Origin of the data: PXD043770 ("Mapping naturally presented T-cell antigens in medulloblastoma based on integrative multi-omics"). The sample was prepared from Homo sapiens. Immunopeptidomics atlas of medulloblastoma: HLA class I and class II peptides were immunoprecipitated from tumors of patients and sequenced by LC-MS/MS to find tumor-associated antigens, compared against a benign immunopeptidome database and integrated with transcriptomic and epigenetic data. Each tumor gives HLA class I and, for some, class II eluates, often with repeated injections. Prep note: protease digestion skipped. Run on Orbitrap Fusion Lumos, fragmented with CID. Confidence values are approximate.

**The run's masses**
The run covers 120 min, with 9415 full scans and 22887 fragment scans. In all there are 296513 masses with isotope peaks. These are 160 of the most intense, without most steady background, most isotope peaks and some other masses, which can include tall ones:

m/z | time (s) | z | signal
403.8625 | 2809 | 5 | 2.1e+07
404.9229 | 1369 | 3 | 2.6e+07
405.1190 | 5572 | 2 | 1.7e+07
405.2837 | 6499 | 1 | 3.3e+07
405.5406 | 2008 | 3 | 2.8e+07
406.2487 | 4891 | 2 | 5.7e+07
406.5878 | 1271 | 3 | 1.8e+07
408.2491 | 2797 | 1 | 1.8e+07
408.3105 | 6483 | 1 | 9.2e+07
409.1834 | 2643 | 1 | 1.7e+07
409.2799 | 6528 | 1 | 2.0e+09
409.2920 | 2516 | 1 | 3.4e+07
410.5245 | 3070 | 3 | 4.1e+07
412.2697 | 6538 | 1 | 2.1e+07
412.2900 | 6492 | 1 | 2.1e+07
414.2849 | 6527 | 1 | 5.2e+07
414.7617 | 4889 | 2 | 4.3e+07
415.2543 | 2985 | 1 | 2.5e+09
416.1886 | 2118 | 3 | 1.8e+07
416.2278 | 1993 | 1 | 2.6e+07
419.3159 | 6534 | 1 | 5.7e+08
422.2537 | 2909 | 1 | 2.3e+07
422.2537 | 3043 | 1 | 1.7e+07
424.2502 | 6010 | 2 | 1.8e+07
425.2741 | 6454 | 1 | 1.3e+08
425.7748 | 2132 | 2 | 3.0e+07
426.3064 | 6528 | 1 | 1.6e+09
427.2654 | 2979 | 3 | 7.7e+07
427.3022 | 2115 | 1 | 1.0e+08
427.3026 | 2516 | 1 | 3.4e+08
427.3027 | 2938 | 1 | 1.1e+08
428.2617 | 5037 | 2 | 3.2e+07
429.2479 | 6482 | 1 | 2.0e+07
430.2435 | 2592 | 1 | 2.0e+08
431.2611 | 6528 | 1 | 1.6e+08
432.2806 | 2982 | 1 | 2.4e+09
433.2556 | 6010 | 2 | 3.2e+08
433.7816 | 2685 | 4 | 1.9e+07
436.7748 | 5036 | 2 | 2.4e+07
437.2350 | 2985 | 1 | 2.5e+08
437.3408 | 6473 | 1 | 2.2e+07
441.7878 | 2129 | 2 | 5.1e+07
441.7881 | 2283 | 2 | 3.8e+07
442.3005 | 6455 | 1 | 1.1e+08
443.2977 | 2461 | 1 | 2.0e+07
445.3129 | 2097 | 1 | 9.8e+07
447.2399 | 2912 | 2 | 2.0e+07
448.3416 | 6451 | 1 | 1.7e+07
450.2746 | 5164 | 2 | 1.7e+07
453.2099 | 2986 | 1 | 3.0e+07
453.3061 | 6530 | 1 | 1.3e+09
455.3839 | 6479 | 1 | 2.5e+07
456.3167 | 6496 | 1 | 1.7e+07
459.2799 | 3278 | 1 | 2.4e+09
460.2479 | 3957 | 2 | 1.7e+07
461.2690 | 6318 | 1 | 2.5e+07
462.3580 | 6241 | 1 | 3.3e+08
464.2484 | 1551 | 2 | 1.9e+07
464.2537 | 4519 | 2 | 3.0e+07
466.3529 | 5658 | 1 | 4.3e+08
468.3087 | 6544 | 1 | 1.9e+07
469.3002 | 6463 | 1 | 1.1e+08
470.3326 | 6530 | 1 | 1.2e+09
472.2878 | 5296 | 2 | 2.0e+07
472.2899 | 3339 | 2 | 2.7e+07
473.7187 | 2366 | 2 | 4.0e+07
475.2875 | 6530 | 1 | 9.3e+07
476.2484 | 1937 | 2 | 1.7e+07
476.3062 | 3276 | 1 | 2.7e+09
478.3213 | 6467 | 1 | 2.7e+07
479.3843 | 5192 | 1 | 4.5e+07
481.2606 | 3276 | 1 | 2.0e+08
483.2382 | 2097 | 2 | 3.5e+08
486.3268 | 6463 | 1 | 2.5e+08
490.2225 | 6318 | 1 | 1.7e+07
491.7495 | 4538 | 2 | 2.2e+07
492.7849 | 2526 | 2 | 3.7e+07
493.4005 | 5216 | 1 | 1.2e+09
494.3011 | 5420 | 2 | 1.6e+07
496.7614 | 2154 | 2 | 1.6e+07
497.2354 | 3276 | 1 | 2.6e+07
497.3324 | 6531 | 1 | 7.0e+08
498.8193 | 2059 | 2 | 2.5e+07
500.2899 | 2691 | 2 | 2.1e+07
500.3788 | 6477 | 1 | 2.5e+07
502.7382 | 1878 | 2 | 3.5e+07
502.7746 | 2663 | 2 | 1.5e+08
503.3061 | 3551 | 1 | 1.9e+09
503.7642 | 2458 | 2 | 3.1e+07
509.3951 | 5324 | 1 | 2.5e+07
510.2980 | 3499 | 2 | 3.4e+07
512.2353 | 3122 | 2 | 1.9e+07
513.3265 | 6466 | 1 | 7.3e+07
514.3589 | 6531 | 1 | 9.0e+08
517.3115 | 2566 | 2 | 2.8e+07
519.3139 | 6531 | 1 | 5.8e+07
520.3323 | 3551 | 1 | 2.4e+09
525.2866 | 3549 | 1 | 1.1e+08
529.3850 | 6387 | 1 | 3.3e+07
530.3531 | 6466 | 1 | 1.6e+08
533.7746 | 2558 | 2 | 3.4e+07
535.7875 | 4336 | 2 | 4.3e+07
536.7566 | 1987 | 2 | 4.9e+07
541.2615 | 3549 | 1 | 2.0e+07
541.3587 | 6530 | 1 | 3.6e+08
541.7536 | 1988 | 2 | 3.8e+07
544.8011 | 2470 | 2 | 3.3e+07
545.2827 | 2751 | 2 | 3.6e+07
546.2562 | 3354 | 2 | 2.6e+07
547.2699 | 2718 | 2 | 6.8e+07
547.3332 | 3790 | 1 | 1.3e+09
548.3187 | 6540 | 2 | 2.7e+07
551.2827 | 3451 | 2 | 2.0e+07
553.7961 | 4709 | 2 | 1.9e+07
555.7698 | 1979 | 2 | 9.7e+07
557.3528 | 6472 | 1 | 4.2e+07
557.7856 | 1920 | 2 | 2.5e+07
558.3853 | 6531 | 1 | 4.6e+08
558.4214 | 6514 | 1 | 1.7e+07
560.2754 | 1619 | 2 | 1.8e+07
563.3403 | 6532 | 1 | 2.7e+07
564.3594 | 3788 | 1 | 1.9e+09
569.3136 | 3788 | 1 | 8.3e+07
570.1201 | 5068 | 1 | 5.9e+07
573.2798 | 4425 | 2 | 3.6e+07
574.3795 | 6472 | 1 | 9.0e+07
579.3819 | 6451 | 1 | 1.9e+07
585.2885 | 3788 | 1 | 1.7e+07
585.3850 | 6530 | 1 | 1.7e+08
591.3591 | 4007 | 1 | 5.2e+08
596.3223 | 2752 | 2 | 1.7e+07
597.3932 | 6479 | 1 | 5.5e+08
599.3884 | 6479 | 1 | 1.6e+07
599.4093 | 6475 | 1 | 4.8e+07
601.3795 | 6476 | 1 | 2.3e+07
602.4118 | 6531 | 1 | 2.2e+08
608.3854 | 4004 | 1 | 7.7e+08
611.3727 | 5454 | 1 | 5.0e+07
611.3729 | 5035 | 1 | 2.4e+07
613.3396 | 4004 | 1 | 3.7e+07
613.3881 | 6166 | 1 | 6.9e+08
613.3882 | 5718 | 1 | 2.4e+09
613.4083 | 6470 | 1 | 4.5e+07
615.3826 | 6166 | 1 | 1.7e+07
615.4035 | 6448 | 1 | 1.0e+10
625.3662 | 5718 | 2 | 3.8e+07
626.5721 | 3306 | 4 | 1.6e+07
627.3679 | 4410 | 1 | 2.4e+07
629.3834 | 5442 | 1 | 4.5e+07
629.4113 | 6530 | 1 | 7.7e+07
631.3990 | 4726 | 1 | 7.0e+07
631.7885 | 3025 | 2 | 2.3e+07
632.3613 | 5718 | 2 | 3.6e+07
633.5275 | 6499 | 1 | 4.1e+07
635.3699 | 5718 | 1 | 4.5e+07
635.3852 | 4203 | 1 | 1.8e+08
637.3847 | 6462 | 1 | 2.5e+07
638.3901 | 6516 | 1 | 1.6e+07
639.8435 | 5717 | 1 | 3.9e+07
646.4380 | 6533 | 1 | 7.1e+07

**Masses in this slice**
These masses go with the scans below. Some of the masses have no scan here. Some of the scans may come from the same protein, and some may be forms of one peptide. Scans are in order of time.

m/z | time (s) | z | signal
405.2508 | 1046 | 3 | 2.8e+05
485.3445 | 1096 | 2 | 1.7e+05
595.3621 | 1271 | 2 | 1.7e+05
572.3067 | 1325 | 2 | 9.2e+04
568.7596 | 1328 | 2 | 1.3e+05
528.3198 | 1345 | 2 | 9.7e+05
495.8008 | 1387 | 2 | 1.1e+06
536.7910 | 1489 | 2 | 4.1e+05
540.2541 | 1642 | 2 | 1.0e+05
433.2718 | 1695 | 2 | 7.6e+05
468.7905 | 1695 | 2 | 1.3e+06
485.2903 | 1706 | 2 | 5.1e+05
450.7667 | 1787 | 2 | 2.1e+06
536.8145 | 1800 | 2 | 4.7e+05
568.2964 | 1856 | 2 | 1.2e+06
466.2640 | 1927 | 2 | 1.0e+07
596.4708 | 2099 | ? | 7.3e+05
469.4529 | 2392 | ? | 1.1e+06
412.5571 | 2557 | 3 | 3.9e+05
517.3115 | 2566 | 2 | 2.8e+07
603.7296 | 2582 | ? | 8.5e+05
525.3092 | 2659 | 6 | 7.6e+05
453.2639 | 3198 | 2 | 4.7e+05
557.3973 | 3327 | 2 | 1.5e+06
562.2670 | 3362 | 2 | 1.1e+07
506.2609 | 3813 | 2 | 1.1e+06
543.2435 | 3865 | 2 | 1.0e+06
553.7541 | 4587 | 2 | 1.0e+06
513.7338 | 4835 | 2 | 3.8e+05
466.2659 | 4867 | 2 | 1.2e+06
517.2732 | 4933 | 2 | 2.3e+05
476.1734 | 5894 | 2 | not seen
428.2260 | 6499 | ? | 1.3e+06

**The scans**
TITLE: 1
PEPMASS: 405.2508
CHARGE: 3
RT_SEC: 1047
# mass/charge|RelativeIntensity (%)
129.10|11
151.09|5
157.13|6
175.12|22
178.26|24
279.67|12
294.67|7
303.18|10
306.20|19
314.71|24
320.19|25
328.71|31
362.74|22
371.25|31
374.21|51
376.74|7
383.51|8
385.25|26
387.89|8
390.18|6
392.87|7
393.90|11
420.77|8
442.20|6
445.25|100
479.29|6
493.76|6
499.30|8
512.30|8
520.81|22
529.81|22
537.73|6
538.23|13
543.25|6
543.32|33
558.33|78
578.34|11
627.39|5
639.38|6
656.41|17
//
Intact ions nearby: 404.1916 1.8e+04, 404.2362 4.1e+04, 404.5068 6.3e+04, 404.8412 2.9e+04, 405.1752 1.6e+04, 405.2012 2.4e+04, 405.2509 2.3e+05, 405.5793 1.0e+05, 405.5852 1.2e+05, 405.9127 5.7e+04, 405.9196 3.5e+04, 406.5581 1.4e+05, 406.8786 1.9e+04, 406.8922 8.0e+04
Peak identities: {"y1": 175.12, "y5^2": 279.67, "y2": 303.18, "b6-NH3^2": 320.19, "b6^2": 328.71, "y3": 374.21, "b7-NH3^2": 376.74, "b7^2": 385.25, "b8^2": 420.77, "y4": 445.25, "b5": 543.32, "y5": 558.33, "b6-NH3": 639.38, "b6": 656.41}
Best candidate: KSKQAILAAQR
Confidence: 0.99

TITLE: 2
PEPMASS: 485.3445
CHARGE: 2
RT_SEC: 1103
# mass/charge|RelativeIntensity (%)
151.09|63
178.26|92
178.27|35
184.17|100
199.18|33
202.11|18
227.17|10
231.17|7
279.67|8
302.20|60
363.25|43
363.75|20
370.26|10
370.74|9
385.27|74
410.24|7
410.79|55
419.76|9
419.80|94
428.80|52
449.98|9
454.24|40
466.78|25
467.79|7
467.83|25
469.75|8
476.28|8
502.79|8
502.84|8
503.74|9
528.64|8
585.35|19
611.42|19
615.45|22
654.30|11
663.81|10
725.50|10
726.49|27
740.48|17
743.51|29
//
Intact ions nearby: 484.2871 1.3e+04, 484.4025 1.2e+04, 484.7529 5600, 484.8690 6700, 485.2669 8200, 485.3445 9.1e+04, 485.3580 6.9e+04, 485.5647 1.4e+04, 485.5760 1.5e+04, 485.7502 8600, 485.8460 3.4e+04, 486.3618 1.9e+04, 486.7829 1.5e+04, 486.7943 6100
Peak identities: {"a2": 199.18, "b2": 227.17, "y2": 231.17, "y6-NH3^2": 363.75, "b6^2": 370.26, "b7-H2O^2": 410.79, "b7^2": 419.80, "y7^2": 428.80, "b5": 611.42, "y5": 615.45, "y6-NH3": 726.49, "y6": 743.51}
Best candidate: LIQKKKVL
Confidence: 0.99

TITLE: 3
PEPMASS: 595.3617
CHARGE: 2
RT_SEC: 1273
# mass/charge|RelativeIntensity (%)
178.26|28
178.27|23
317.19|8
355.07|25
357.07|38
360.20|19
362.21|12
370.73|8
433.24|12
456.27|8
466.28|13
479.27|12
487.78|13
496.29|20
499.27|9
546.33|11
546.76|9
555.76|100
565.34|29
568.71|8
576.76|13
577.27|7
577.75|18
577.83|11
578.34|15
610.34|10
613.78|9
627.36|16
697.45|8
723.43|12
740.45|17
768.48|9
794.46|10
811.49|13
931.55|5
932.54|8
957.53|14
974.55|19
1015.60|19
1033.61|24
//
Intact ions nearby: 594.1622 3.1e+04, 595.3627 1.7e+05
Peak identities: {"y3": 360.20, "b3": 362.21, "y6-NH3^2": 370.73, "b4": 433.24, "y8-NH3^2": 487.78, "y8^2": 496.29, "y4-NH3": 499.27, "b5": 546.33, "y5-NH3": 627.36, "y6-NH3": 740.45, "y7-NH3": 811.49, "y8-NH3": 974.55, "b9": 1015.60}
Best candidate: VVYALKRQGR
Confidence: 0.99

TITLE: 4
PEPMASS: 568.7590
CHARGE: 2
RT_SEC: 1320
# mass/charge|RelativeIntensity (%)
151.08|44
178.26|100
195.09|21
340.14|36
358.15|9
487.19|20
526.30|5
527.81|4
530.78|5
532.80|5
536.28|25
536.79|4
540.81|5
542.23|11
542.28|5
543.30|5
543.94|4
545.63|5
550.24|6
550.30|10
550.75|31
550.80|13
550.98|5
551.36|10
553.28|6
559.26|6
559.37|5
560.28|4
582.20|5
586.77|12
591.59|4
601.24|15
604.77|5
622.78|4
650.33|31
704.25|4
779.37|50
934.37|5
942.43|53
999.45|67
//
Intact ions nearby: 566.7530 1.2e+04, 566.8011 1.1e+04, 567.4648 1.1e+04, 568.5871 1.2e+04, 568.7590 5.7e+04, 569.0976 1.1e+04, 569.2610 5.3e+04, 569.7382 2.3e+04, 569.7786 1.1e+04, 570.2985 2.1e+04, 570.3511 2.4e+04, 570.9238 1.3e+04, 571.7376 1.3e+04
Peak identities: {"b2": 195.09, "b3-H2O": 340.14, "b3": 358.15, "b4": 487.19, "y4": 536.28, "b5": 601.24, "y5": 650.33, "y6": 779.37, "y7": 942.43, "y8": 999.45}
Best candidate: HGYENPTYR
Confidence: 0.99

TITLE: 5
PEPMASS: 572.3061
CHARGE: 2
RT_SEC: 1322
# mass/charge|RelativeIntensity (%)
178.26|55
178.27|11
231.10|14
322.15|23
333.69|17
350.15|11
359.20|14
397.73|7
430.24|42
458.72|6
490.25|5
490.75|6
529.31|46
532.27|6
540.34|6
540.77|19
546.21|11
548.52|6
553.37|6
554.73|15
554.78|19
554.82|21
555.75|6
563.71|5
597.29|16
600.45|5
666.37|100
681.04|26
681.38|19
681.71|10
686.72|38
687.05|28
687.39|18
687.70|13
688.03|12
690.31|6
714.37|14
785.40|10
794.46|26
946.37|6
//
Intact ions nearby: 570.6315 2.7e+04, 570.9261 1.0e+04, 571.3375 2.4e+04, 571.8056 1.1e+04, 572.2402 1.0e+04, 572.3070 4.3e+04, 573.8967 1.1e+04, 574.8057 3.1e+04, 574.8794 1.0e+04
Peak identities: {"a2": 322.15, "y6^2": 333.69, "b2": 350.15, "y3": 359.20, "y7^2": 397.73, "y4": 430.24, "y5": 529.31, "b4-H2O": 597.29, "y6": 666.37, "b5": 714.37, "b6": 785.40, "y7": 794.46}
Best candidate: WYKHVASPR
Confidence: 0.99

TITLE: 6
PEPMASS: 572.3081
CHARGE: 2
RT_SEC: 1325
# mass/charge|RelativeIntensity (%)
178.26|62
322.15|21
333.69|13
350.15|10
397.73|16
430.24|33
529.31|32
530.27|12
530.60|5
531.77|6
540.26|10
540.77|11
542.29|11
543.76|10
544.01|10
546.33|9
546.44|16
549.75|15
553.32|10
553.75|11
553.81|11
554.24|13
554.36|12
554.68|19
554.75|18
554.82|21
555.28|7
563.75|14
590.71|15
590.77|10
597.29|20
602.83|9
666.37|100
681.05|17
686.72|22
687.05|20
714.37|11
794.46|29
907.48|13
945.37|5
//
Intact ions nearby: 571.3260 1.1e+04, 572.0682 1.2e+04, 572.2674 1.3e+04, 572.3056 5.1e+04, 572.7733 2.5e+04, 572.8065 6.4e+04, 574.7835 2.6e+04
The same precursor as scan 5 and at about the same time. Recurring here: that scan's b2, b5, y4, y5, y6, y6^2, y7 and y7^2.
Peak identities: {"a2": 322.15, "y6^2": 333.69, "b2": 350.15, "y7^2": 397.73, "y4": 430.24, "y5": 529.31, "b4-H2O": 597.29, "y6": 666.37, "b5": 714.37, "y7": 794.46}
Best candidate: WYKHVASPR
Confidence: 0.99

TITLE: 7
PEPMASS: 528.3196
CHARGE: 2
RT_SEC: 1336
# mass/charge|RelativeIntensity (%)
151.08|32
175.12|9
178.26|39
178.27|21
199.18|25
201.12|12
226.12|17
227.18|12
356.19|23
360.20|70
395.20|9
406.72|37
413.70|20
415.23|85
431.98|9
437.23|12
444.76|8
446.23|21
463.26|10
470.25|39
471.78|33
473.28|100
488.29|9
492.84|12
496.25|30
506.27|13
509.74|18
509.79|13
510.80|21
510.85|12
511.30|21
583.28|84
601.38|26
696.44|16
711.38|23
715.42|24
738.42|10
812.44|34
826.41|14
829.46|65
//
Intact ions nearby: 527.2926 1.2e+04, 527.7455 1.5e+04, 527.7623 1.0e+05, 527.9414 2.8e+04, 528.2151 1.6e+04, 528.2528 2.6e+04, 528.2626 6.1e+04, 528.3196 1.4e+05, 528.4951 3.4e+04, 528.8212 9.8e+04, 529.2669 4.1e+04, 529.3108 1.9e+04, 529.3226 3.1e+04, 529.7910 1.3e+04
Peak identities: {"y1": 175.12, "a2": 199.18, "b2": 227.18, "y3": 360.20, "y7-NH3^2": 406.72, "y7^2": 415.23, "y8-NH3^2": 463.26, "y8^2": 471.78, "y4": 473.28, "y5": 601.38, "b6": 696.44, "y6": 715.42, "y7-NH3": 812.44, "y7": 829.46}
Best candidate: LINNKIANR
Confidence: 0.99

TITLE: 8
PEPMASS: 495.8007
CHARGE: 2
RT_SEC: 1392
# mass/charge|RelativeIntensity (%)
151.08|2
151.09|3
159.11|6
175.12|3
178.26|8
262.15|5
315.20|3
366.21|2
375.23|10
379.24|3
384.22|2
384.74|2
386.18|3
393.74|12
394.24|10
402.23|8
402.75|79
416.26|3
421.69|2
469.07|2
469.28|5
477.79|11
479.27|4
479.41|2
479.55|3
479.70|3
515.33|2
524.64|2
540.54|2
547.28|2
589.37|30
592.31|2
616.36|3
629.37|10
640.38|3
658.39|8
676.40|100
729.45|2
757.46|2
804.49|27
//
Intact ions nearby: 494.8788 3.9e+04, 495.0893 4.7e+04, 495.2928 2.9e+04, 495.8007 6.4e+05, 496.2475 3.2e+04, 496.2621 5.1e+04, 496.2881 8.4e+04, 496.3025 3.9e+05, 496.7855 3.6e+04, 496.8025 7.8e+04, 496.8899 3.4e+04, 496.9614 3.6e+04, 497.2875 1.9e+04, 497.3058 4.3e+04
Peak identities: {"a2": 159.11, "y1": 175.12, "y2": 262.15, "b3": 315.20, "y3": 375.23, "b4-H2O": 384.22, "y7-H2O^2": 393.74, "y7-NH3^2": 394.24, "b4": 402.23, "y7^2": 402.75, "y5": 589.37, "b6": 616.36, "y6-H2O": 658.39, "y6": 676.40, "b7": 729.45, "y7": 804.49}
Best candidate: SVKSTIISR
Confidence: 0.99

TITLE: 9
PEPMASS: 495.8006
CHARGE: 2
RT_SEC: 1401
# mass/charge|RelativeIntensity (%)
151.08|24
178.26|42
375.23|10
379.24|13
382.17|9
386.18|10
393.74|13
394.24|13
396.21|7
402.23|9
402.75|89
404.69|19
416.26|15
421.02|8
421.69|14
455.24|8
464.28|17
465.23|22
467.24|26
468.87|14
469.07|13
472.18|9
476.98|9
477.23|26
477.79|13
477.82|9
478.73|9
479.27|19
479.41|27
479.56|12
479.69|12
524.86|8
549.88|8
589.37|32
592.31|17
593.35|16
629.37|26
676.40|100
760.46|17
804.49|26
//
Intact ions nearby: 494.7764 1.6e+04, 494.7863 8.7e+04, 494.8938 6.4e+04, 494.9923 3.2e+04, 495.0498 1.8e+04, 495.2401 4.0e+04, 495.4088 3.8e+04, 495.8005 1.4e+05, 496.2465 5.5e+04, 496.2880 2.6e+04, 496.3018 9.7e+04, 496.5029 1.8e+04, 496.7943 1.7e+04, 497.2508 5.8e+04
The same precursor as scan 8 and at about the same time. The peaks in common include scan 8's b4, y3, y5, y6, y7 and y7^2.
Peak identities: {"y3": 375.23, "y7-H2O^2": 393.74, "y7-NH3^2": 394.24, "b4": 402.23, "y7^2": 402.75, "y5": 589.37, "y6": 676.40, "y7": 804.49}
Best candidate: SVKSTIISR
Confidence: 0.99

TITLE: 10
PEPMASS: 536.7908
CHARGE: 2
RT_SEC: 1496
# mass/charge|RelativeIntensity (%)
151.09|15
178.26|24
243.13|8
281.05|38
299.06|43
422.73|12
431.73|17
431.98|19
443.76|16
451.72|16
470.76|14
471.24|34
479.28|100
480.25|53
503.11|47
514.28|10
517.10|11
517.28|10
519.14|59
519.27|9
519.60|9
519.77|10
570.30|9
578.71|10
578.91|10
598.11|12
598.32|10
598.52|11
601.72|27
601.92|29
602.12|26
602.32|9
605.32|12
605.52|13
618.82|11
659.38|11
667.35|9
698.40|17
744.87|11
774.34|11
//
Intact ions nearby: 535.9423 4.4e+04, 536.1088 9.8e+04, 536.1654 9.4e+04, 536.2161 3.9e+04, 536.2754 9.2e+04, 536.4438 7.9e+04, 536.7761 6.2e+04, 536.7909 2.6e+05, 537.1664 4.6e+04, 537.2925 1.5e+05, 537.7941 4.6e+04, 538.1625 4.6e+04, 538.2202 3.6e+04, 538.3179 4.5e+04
Peak identities: {"y2-H2O": 243.13, "y7^2": 443.76, "y8-NH3^2": 470.76, "b8^2": 471.24, "y8^2": 479.28, "b5": 570.30, "y5": 659.38, "b6": 698.40}
Best candidate: DANLRKNEL
Confidence: 0.99

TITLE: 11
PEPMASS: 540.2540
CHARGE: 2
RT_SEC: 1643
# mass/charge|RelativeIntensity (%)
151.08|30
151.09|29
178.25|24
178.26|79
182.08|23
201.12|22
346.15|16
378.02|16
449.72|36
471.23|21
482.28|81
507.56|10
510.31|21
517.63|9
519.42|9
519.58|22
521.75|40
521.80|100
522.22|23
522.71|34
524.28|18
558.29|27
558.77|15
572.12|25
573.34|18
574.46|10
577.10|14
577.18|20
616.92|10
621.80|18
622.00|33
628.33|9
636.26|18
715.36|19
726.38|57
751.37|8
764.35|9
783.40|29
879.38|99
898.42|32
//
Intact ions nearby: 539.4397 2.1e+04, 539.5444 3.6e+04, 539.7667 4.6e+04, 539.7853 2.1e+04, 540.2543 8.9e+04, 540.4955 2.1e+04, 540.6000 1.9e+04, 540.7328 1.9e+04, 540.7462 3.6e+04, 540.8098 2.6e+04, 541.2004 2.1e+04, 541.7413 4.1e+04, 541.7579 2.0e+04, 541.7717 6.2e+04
Peak identities: {"y1": 182.08, "b2": 201.12, "b9^2": 449.72, "y5": 522.22, "b5": 558.29, "y6": 636.26, "b7": 726.38, "y7": 764.35, "b8": 783.40, "y8": 879.38, "b9": 898.42}
Best candidate: VTDKNPAGDY
Confidence: 0.99

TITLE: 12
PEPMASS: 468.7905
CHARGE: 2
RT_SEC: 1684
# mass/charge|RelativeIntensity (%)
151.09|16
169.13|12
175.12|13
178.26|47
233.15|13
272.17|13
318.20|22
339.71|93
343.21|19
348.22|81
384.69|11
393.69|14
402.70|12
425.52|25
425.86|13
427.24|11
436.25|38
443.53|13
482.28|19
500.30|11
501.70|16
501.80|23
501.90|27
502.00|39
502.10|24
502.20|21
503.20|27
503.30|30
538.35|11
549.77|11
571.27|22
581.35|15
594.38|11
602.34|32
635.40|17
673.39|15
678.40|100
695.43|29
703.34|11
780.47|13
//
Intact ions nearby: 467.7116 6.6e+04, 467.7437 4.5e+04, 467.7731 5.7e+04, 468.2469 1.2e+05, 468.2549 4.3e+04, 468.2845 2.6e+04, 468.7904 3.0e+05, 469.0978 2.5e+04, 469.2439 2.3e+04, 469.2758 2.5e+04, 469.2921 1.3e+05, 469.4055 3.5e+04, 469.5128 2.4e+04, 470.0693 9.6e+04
Peak identities: {"y1": 175.12, "y2": 272.17, "y6-NH3^2": 339.71, "y3": 343.21, "y6^2": 348.22, "y4-NH3": 482.28, "y5-NH3": 581.35, "b6": 594.38, "y6-NH3": 678.40, "y6": 695.43}
Best candidate: AGIPVRAPR
Confidence: 0.99

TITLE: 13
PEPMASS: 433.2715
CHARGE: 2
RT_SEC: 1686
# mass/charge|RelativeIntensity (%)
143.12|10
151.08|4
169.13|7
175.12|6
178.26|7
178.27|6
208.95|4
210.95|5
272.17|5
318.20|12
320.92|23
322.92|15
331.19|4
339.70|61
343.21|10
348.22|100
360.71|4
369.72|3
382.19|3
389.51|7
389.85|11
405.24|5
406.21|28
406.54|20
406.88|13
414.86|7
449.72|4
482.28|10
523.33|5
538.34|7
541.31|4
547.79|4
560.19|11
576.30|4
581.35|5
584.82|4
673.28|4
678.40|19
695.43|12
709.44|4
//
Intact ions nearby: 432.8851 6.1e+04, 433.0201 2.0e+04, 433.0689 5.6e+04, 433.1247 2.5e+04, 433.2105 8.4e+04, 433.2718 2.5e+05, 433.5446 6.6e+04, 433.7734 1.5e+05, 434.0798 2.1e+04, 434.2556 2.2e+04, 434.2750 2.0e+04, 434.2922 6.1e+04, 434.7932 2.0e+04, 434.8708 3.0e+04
Against scan 12, the neutral mass is about 71.04 Da lighter. Shared peaks include that scan's y1, y2, y3, y6 and y6^2. Moved by the same mass: scan 12's b6 to 523.33 (b5 here).
Peak identities: {"a2": 143.12, "y1": 175.12, "y2": 272.17, "y6-NH3^2": 339.70, "y3": 343.21, "y6^2": 348.22, "y4-NH3": 482.28, "b5": 523.33, "y5-NH3": 581.35, "y6-NH3": 678.40, "y6": 695.43}
Best candidate: GIPVRAPR
Confidence: 0.98

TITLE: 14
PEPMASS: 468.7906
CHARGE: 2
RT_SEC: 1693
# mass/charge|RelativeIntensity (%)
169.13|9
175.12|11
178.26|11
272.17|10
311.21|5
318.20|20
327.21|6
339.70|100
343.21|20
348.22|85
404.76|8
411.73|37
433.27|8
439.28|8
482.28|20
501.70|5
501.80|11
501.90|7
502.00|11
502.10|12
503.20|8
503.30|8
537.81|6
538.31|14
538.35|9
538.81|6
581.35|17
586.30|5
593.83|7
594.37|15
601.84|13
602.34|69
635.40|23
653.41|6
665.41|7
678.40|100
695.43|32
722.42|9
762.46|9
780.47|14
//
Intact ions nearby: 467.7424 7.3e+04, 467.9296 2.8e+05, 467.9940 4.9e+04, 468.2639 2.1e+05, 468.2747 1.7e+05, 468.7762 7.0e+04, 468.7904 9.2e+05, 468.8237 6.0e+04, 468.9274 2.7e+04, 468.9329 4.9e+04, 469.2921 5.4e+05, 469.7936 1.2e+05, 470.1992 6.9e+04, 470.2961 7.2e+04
Same precursor as scan 12 and at about the same time. Shared peaks include scan 12's b6, y1, y2, y3, y6 and y6^2.
Peak identities: {"y1": 175.12, "y2": 272.17, "y6-NH3^2": 339.70, "y3": 343.21, "y6^2": 348.22, "y7^2": 404.76, "y8^2": 433.27, "y4-NH3": 482.28, "y5-NH3": 581.35, "b6": 594.37, "b7": 665.41, "y6-NH3": 678.40, "y6": 695.43, "b8": 762.46}
Best candidate: AGIPVRAPR
Confidence: 0.99

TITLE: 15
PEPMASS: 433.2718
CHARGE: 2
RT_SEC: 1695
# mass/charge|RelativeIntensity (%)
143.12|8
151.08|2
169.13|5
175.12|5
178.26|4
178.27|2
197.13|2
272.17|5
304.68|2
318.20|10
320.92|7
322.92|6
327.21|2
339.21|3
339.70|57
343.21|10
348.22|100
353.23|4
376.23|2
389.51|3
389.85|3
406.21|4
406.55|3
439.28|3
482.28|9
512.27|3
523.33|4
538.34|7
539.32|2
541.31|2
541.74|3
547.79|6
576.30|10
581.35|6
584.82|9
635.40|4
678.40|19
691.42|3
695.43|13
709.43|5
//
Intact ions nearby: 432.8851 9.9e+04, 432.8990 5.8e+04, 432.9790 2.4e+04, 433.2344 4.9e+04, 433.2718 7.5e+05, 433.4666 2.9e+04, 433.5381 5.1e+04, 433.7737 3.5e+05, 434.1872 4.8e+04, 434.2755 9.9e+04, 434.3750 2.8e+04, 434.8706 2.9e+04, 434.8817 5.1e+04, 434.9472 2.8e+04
Same precursor as scan 13 and at about the same time. The peaks in common include that scan's b5, y1, y2, y3, y6 and y6^2.
Peak identities: {"a2": 143.12, "int. PV-CO": 169.13, "y1": 175.12, "int. PV": 197.13, "y2": 272.17, "y6-NH3^2": 339.70, "y3": 343.21, "y6^2": 348.22, "int. PVR": 353.23, "y4-NH3": 482.28, "b5": 523.33, "y5-NH3": 581.35, "y6-NH3": 678.40, "b7": 691.42, "y6": 695.43}
Best candidate: GIPVRAPR
Confidence: 0.99

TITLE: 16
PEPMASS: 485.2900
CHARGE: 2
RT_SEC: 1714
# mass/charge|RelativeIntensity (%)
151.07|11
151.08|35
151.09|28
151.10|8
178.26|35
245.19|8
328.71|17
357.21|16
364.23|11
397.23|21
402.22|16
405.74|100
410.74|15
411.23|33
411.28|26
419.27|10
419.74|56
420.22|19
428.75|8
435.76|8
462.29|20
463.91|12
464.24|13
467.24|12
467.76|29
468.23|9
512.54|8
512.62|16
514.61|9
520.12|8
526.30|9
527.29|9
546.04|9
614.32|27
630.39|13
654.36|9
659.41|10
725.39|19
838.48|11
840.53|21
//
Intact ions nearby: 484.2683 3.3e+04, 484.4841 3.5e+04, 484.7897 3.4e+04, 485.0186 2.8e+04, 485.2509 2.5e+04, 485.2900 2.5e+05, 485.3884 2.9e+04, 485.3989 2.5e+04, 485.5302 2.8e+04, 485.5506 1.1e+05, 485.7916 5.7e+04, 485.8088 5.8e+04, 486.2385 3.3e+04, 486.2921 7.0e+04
Peak identities: {"y2": 245.19, "b5": 526.30, "b6": 654.36, "b7": 725.39, "b8": 838.48}
Best candidate: LQNGLQALL
Confidence: 0.30
Other possibilities: VAVGAQGAAIL, probability 0.25; (pyro)-QAKSKQAIL, probability 0.25; anything else, probability 0.20
Different peptides fit this precursor.

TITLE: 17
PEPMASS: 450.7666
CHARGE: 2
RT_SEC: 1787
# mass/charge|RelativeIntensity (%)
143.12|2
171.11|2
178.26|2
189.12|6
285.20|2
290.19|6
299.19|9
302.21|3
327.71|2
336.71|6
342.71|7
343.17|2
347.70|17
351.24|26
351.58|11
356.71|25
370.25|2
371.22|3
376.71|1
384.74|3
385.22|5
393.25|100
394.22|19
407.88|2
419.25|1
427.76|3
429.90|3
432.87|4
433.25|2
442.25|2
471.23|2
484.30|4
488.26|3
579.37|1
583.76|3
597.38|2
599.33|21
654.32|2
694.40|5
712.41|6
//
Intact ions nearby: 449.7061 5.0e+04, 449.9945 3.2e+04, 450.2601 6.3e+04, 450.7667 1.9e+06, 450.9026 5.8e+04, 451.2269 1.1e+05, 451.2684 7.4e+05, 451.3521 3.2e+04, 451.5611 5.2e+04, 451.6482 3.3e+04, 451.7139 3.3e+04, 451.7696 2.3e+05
Peak identities: {"y2-H2O": 171.11, "y2": 189.12, "y3": 302.21, "b3": 343.17, "b6-H2O^2": 347.70, "b6^2": 356.71, "b7-NH3^2": 376.71, "y7-NH3^2": 384.74, "b7^2": 385.22, "y7^2": 393.25, "precursor-NH3^2": 442.25, "b4": 471.23, "int. ARQK": 484.30, "b5": 599.33, "b6-H2O": 694.40, "b6": 712.41}
Best candidate: DARQKIGL
Confidence: 0.99

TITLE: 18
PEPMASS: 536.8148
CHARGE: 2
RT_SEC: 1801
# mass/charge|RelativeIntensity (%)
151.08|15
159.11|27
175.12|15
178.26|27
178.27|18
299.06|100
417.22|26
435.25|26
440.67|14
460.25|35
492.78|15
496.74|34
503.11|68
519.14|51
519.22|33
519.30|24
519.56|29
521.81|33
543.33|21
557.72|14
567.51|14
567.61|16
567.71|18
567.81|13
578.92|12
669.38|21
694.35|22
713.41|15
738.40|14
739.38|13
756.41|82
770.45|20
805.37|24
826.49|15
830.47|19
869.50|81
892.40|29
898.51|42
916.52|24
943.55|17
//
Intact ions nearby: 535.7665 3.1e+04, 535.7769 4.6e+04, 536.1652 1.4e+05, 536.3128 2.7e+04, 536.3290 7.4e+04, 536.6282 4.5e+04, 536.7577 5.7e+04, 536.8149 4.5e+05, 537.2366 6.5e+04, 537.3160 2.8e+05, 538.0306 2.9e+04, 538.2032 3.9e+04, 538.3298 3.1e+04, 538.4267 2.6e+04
Peak identities: {"a2": 159.11, "y1": 175.12, "y3": 417.22, "y7-NH3^2": 435.25, "b5": 543.33, "y5-NH3": 669.38, "y6-NH3": 756.41, "b7": 770.45, "y7-NH3": 869.50, "b8": 898.51}
Best candidate: SVLSRINQR
Confidence: 0.99

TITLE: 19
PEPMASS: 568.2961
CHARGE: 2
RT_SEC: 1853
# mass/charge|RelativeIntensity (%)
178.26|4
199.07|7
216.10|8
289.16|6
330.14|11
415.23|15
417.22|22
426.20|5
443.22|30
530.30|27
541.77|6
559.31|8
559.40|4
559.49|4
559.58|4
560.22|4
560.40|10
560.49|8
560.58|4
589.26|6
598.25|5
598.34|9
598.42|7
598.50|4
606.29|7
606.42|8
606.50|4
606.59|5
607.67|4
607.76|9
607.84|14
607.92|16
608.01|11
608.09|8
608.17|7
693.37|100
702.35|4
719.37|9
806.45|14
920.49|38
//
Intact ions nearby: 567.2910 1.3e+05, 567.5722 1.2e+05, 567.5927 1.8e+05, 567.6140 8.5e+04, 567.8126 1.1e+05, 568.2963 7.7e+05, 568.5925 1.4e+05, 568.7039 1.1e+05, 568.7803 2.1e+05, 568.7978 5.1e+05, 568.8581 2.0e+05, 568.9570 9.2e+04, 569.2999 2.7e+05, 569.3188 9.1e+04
Peak identities: {"b2-NH3": 199.07, "b2": 216.10, "y2": 289.16, "b3": 330.14, "a4": 415.23, "y3": 417.22, "b4-NH3": 426.20, "b4": 443.22, "y4": 530.30, "b5-NH3": 589.26, "b5": 606.29, "y5": 693.37, "b6-NH3": 702.35, "b6": 719.37, "y6": 806.45, "y7": 920.49}
Best candidate: SQNIYIQNR
Confidence: 0.99

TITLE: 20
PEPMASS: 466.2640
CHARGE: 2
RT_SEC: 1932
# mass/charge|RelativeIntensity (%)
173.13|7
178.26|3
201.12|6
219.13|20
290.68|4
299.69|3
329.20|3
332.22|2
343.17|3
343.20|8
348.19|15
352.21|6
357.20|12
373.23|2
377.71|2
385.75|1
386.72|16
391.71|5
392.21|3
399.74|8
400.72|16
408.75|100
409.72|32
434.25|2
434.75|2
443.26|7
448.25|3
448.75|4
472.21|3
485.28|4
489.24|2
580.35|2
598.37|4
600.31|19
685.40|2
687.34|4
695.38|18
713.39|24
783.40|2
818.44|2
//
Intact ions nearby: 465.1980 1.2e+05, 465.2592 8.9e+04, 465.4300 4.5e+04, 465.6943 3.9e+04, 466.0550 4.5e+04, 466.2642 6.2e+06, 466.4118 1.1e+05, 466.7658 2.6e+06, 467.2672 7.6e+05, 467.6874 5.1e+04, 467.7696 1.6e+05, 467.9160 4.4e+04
Peak identities: {"y2-H2O": 201.12, "y2": 219.13, "y3": 332.22, "b3": 343.17, "b6-H2O^2": 348.19, "b6^2": 357.20, "y6^2": 373.23, "b7-H2O^2": 391.71, "b7-NH3^2": 392.21, "y7-H2O^2": 399.74, "b7^2": 400.72, "y7^2": 408.75, "b4": 472.21, "int. AREK": 485.28, "b5": 600.31, "a6": 685.40, "b6-H2O": 695.38, "b6": 713.39, "b7-NH3": 783.40}
Best candidate: DAREKISL
Confidence: 0.99

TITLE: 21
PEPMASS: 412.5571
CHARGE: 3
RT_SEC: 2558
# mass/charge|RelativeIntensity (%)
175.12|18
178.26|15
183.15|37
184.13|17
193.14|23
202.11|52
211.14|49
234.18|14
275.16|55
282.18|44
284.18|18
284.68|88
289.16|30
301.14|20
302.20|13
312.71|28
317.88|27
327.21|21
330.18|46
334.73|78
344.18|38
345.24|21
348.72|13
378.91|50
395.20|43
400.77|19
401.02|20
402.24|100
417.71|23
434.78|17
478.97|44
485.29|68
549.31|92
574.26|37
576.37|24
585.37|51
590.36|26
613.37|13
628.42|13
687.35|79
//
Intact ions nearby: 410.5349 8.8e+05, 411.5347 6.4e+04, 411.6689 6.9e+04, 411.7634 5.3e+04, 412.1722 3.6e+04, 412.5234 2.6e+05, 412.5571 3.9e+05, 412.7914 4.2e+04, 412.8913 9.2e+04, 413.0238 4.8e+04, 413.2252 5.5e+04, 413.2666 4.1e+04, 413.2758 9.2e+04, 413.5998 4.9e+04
Peak identities: {"y1": 175.12, "y4^2": 275.16, "y2": 289.16, "b6^2": 344.18, "y3": 402.24, "b7^2": 417.71, "y4": 549.31, "b5": 574.26, "b6": 687.35}
Best candidate: KAMENLFINR
Confidence: 0.99

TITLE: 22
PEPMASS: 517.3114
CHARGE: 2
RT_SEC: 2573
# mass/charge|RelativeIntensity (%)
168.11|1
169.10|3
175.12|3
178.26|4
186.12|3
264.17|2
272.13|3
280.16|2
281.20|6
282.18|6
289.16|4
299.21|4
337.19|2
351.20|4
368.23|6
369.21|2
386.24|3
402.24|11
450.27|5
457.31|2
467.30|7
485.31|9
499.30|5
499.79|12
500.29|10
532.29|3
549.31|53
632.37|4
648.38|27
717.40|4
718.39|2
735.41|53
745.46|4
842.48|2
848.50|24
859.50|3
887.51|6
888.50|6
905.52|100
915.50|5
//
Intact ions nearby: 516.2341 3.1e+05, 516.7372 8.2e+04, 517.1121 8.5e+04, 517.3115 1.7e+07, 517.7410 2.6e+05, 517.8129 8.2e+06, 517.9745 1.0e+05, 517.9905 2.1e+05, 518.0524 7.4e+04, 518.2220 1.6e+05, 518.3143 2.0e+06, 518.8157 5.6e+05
Peak identities: {"b2-H2O": 168.11, "b2-NH3": 169.10, "y1": 175.12, "b2": 186.12, "y2-NH3": 272.13, "b3-H2O": 281.20, "b3-NH3": 282.18, "y2": 289.16, "b3": 299.21, "b4-H2O": 368.23, "b4-NH3": 369.21, "b4": 386.24, "y3": 402.24, "a5": 457.31, "b5-H2O": 467.30, "b5": 485.31, "y4-NH3": 532.29, "y4": 549.31, "b6": 632.37, "y5": 648.38, "y6-H2O": 717.40, "y6-NH3": 718.39, "y6": 735.41, "b7": 745.46, "b8-NH3": 842.48, "y7": 848.50, "b8": 859.50, "y8-H2O": 887.51, "y8-NH3": 888.50, "y8": 905.52}
Best candidate: KGLSVFLNR
Confidence: 0.99

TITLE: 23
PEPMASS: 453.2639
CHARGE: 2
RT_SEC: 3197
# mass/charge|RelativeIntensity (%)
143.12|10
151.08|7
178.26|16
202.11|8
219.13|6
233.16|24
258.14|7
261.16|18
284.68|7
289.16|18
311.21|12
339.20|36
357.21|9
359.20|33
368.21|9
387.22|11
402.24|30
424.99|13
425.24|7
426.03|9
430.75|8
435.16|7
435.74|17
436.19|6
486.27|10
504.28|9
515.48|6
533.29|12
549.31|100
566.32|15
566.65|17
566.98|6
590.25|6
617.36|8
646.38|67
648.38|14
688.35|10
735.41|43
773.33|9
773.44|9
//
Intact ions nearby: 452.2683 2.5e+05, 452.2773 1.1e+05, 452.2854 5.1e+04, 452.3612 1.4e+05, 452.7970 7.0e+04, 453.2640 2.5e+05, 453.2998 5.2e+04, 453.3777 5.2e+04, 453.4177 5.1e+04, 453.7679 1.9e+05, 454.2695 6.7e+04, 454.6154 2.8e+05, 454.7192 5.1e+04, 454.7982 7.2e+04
Relative to scan 22, the neutral mass is about 128.10 Da lighter. Recurring here: scan 22's y2, y3, y4, y5 and y6. Shifted by that mass: that scan's b4 to 258.14 (b3 here), b5 to 357.21 (b4 here), b6 to 504.28 (b5 here), b7 to 617.36 (b6 here).
Peak identities: {"a2": 143.12, "int. FL-CO": 233.16, "b3": 258.14, "int. FL": 261.16, "y2": 289.16, "b4-H2O": 339.20, "b4": 357.21, "y6-H2O^2": 359.20, "y6^2": 368.21, "y3": 402.24, "b5-H2O": 486.27, "b5": 504.28, "y4": 549.31, "b6": 617.36, "y5": 648.38, "y6": 735.41}
Best candidate: GLSVFLNR
Confidence: 0.99

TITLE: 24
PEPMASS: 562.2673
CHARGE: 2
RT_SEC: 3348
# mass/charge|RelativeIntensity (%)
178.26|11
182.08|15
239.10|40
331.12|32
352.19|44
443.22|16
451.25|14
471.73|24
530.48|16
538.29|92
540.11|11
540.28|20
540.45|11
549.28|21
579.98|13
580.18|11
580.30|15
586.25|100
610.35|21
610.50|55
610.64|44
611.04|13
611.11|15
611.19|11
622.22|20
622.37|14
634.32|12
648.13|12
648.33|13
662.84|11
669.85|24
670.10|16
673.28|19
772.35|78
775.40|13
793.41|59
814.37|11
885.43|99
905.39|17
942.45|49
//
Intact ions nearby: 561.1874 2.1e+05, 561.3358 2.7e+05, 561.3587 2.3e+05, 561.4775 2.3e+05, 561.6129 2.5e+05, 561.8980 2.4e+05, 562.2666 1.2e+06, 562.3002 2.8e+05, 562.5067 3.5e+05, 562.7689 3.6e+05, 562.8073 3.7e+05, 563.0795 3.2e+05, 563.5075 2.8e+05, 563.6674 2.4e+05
Peak identities: {"y1": 182.08, "y2": 239.10, "b3": 331.12, "y3": 352.19, "y4": 451.25, "y5": 538.29, "b6": 586.25, "b7": 673.28, "b8": 772.35, "y8-H2O": 775.40, "y8": 793.41, "b9": 885.43, "b10": 942.45}
Best candidate: QSDPGTSVLGY
Confidence: 0.98

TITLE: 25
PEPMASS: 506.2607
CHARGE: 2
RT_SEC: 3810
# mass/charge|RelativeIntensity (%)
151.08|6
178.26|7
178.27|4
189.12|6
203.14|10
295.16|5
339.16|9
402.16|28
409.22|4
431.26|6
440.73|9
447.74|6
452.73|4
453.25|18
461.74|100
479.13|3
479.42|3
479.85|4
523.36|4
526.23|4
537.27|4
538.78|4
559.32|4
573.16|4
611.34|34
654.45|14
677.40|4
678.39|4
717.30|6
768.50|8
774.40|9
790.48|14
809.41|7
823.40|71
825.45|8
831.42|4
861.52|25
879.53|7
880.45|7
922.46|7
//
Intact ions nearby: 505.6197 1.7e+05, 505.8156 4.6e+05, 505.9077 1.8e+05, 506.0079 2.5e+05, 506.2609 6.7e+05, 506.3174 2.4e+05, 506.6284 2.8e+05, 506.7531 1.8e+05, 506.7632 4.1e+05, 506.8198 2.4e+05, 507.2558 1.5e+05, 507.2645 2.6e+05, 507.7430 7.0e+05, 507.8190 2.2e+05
Peak identities: {"y2": 189.12, "b8-H2O^2": 452.73, "b8^2": 461.74, "y6": 678.39, "b7": 823.40, "y7": 825.45, "b8": 922.46}
Best candidate: DAFKDFVVA
Confidence: 0.85
Other possibilities: anything else, probability 0.15

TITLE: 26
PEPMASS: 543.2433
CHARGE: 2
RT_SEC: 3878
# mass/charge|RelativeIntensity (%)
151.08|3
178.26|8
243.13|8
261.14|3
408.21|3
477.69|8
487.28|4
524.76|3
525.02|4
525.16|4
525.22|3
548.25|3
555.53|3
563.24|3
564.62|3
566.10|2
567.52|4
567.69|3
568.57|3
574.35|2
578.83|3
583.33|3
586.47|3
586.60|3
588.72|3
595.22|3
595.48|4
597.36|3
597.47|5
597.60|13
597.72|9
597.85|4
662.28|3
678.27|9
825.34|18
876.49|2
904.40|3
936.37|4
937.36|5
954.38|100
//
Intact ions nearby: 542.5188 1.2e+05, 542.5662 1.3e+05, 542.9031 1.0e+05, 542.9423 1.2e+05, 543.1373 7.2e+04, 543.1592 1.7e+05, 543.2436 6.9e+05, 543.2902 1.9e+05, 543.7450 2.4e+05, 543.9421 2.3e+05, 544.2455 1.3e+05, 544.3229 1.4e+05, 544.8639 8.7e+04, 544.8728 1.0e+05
Peak identities: {"y2-H2O": 243.13, "y2": 261.14, "y3": 408.21, "b5": 563.24, "int. PTNSDF": 662.28, "b6": 678.27, "b7": 825.34, "y8-H2O": 904.40, "b8-H2O": 936.37, "b8-NH3": 937.36, "b8": 954.38}
Best candidate: YPTNSDFEL
Confidence: 0.99

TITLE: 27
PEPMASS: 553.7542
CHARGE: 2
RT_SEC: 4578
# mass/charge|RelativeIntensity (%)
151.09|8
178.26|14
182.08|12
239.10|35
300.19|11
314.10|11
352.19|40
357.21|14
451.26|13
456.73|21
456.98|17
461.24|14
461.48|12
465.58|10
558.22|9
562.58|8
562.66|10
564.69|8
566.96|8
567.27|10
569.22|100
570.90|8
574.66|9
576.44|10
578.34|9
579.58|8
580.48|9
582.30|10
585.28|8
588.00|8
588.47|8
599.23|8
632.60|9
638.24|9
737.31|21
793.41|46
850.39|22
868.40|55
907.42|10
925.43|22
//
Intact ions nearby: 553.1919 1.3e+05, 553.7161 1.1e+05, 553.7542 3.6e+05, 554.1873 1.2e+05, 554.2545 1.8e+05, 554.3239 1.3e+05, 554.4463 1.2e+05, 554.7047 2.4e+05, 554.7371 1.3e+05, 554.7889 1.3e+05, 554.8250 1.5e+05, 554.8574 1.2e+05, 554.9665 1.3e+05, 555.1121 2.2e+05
Against scan 24, this peptide measures about 17.03 Da lighter. Recurring here: scan 24's y1, y2, y3, y4 and y8. Shifted by that mass: scan 24's b3 to 314.10, b6 to 569.22, b9 to 868.40, b10 to 925.43.
Peak identities: {"y1": 182.08, "y2": 239.10, "int. SVL": 300.19, "b3": 314.10, "y3": 352.19, "int. SVLG": 357.21, "y4": 451.26, "b6": 569.22, "b7-H2O": 638.24, "b8-H2O": 737.31, "y8": 793.41, "b9-H2O": 850.39, "b9": 868.40, "b10-H2O": 907.42, "b10": 925.43}
Best candidate: (pyro)-QSDPGTSVLGY
Confidence: 0.99

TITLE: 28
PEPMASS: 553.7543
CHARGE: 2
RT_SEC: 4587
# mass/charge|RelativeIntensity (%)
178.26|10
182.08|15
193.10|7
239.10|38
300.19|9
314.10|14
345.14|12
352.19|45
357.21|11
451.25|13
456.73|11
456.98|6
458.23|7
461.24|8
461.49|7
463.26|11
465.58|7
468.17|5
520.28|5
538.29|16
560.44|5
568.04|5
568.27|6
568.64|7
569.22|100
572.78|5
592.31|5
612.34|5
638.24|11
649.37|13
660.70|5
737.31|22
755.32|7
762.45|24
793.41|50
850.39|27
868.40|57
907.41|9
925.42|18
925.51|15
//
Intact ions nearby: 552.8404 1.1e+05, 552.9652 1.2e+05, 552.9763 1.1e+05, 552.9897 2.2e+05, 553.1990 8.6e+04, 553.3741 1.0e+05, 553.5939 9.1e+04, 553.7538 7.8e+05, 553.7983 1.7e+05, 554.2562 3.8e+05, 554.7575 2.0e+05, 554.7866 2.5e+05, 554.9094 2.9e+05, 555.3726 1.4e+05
The same precursor as scan 27 and at about the same time. Recurring here: scan 27's b6, b9, b10, y1, y2, y3, y4 and y8.
Peak identities: {"y1": 182.08, "y2": 239.10, "int. SVL": 300.19, "b3": 314.10, "y3": 352.19, "int. SVLG": 357.21, "y4": 451.25, "b5": 468.17, "y5-H2O": 520.28, "y5": 538.29, "b6": 569.22, "b7-H2O": 638.24, "b8-H2O": 737.31, "b8": 755.32, "y8": 793.41, "b9-H2O": 850.39, "b9": 868.40, "b10-H2O": 907.41, "b10": 925.42}
Best candidate: (pyro)-QSDPGTSVLGY
Confidence: 0.99
Looks chimeric with: HLDLGILYY (2+, m/z 553.80): y2 345.14, y3 458.23, b6 649.37, b7 762.45, b8 925.51

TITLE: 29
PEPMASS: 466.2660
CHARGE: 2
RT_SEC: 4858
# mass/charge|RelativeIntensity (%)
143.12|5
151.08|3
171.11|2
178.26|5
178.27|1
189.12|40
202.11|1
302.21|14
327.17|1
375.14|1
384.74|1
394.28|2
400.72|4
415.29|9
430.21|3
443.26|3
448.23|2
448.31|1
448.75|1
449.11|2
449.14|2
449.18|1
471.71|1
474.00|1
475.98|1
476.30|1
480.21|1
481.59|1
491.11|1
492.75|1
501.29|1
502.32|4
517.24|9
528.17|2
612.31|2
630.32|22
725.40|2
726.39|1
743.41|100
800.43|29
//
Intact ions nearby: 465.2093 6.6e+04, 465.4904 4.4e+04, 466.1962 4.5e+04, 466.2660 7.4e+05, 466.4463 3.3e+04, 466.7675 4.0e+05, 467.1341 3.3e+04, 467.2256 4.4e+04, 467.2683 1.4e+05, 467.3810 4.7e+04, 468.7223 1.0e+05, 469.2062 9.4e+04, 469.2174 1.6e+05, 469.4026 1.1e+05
Peak identities: {"y2-H2O": 171.11, "y2": 189.12, "y3": 302.21, "y4": 415.29, "b4": 430.21, "y5": 502.32, "b5": 517.24, "b6-H2O": 612.31, "b6": 630.32, "b7-H2O": 725.40, "b7-NH3": 726.39, "b7": 743.41, "b8": 800.43}
Best candidate: FPNASLIGL
Confidence: 0.98

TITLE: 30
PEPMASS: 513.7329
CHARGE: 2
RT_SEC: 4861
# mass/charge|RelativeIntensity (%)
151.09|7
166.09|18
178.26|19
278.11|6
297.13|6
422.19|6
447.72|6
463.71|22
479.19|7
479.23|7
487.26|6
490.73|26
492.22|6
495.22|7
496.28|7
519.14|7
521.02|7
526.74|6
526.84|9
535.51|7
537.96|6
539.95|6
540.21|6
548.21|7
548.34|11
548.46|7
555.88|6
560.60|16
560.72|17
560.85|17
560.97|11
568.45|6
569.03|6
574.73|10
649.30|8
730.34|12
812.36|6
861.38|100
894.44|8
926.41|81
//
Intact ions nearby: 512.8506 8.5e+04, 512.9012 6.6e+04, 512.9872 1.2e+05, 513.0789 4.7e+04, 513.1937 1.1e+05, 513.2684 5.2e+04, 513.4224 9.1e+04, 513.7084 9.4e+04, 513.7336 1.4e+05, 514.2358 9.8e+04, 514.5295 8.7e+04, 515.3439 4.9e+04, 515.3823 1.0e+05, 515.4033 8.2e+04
Peak identities: {"y1": 166.09, "y2": 297.13, "b4": 487.26, "y5": 540.21, "b7": 730.34, "b8": 861.38}
Best candidate: FPIEAGDMF
Confidence: 0.90

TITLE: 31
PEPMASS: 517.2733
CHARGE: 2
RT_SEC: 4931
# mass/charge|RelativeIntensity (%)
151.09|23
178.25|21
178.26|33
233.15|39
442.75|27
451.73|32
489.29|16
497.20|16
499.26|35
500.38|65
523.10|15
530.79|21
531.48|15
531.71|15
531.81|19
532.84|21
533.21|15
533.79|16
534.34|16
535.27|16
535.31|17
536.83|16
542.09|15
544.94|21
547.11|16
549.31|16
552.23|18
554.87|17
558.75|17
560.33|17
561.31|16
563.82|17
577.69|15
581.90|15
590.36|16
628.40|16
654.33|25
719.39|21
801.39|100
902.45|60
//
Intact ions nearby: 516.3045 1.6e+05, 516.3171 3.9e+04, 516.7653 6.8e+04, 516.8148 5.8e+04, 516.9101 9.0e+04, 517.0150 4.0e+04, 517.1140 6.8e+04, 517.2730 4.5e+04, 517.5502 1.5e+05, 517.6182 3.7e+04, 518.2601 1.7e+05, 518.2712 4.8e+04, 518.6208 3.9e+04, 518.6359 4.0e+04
Peak identities: {"y2": 233.15, "y5": 590.36, "b6": 654.33, "b7": 801.39, "b8": 902.45}
Best candidate: MPQSPLFTL
Confidence: 0.98

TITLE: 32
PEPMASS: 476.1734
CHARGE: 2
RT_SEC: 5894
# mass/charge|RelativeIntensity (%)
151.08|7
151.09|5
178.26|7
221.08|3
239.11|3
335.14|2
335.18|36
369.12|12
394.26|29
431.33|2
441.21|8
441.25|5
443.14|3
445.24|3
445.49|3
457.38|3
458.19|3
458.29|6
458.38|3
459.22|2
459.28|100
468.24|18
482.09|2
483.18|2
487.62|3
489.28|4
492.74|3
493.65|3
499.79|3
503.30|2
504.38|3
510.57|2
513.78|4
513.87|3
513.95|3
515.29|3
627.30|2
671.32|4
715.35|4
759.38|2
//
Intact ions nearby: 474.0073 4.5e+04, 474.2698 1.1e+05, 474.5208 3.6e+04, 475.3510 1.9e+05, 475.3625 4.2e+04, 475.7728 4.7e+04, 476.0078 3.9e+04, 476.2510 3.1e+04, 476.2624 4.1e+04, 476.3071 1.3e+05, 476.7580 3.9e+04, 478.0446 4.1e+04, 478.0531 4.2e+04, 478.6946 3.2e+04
Peak identities: none made
Best candidate: unidentified

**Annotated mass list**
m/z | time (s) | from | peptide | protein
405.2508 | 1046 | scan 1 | KSKQAILAAQR | EDF1
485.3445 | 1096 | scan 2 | LIQKKKVL | RECQL
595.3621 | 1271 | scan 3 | VVYALKRQGR | H4C1
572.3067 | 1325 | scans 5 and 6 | WYKHVASPR | NPW
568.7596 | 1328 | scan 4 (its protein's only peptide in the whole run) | HGYENPTYR | APLP1 (rests on one peptide)
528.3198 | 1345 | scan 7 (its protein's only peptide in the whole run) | LINNKIANR | PSMD7 (rests on one peptide)
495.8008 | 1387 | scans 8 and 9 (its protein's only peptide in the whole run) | SVKSTIISR | ITIH5 (rests on one peptide)
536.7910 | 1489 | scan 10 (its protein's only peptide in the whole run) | DANLRKNEL | HOOK3 (rests on one peptide)
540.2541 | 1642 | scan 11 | VTDKNPAGDY | TECPR2
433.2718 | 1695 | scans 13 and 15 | GIPVRAPR | NPW
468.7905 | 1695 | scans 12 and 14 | AGIPVRAPR | NPW
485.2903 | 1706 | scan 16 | LQNGLQALL (only a guess) | -
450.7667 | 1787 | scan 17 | DARQKIGL | POLDIP3
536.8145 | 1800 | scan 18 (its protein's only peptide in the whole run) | SVLSRINQR | AKAP8L (rests on one peptide)
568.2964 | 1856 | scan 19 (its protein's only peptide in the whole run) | SQNIYIQNR | PKP2 (rests on one peptide)
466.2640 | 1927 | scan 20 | DAREKISL | POLDIP3
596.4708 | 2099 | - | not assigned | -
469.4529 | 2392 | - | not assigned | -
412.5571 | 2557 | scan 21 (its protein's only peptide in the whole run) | KAMENLFINR | ALOX5 (rests on one peptide)
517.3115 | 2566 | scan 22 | KGLSVFLNR | GPNMB
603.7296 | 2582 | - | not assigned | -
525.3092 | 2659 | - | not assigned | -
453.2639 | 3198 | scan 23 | GLSVFLNR | GPNMB
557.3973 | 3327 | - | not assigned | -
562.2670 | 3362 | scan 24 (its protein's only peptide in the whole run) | QSDPGTSVLGY | SEZ6 (rests on one peptide)
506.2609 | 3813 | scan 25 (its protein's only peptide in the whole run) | DAFKDFVVA | KITLG (rests on one peptide)
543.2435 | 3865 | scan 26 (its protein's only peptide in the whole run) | YPTNSDFEL | PTGR1 (rests on one peptide)
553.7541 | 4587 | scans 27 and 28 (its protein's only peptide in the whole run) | (pyro)-QSDPGTSVLGY | SEZ6 (rests on one peptide)
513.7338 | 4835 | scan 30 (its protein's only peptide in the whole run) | FPIEAGDMF | PDLIM5 (rests on one peptide)
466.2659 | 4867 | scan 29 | FPNASLIGL | RECQL
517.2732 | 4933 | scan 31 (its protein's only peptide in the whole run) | MPQSPLFTL | UGGT1 (rests on one peptide)
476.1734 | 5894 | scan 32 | not assigned | -
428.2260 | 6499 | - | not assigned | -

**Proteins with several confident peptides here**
- Scans 2 and 29: 2 peptides of ATP-dependent DNA helicase Q1 (RECQL, P46063). These scans cover residues 35-42 and 245-253 of its 649 residues.
- Scans 5, 6, 12, 13, 14 and 15: 3 peptides of Neuropeptide W (NPW, Q8N729). These scans cover residues 33-41 and 108-116 of its 165 residues.
- Scans 17 and 20: 2 peptides of Polymerase delta-interacting protein 3 (POLDIP3, Q9BY77). These scans cover residues 55-62 and 116-123 of its 421 residues.
- Scans 22 and 23: 2 peptides of Transmembrane glycoprotein NMB (GPNMB, Q14956). These scans cover residues 539-547 of its 572 residues.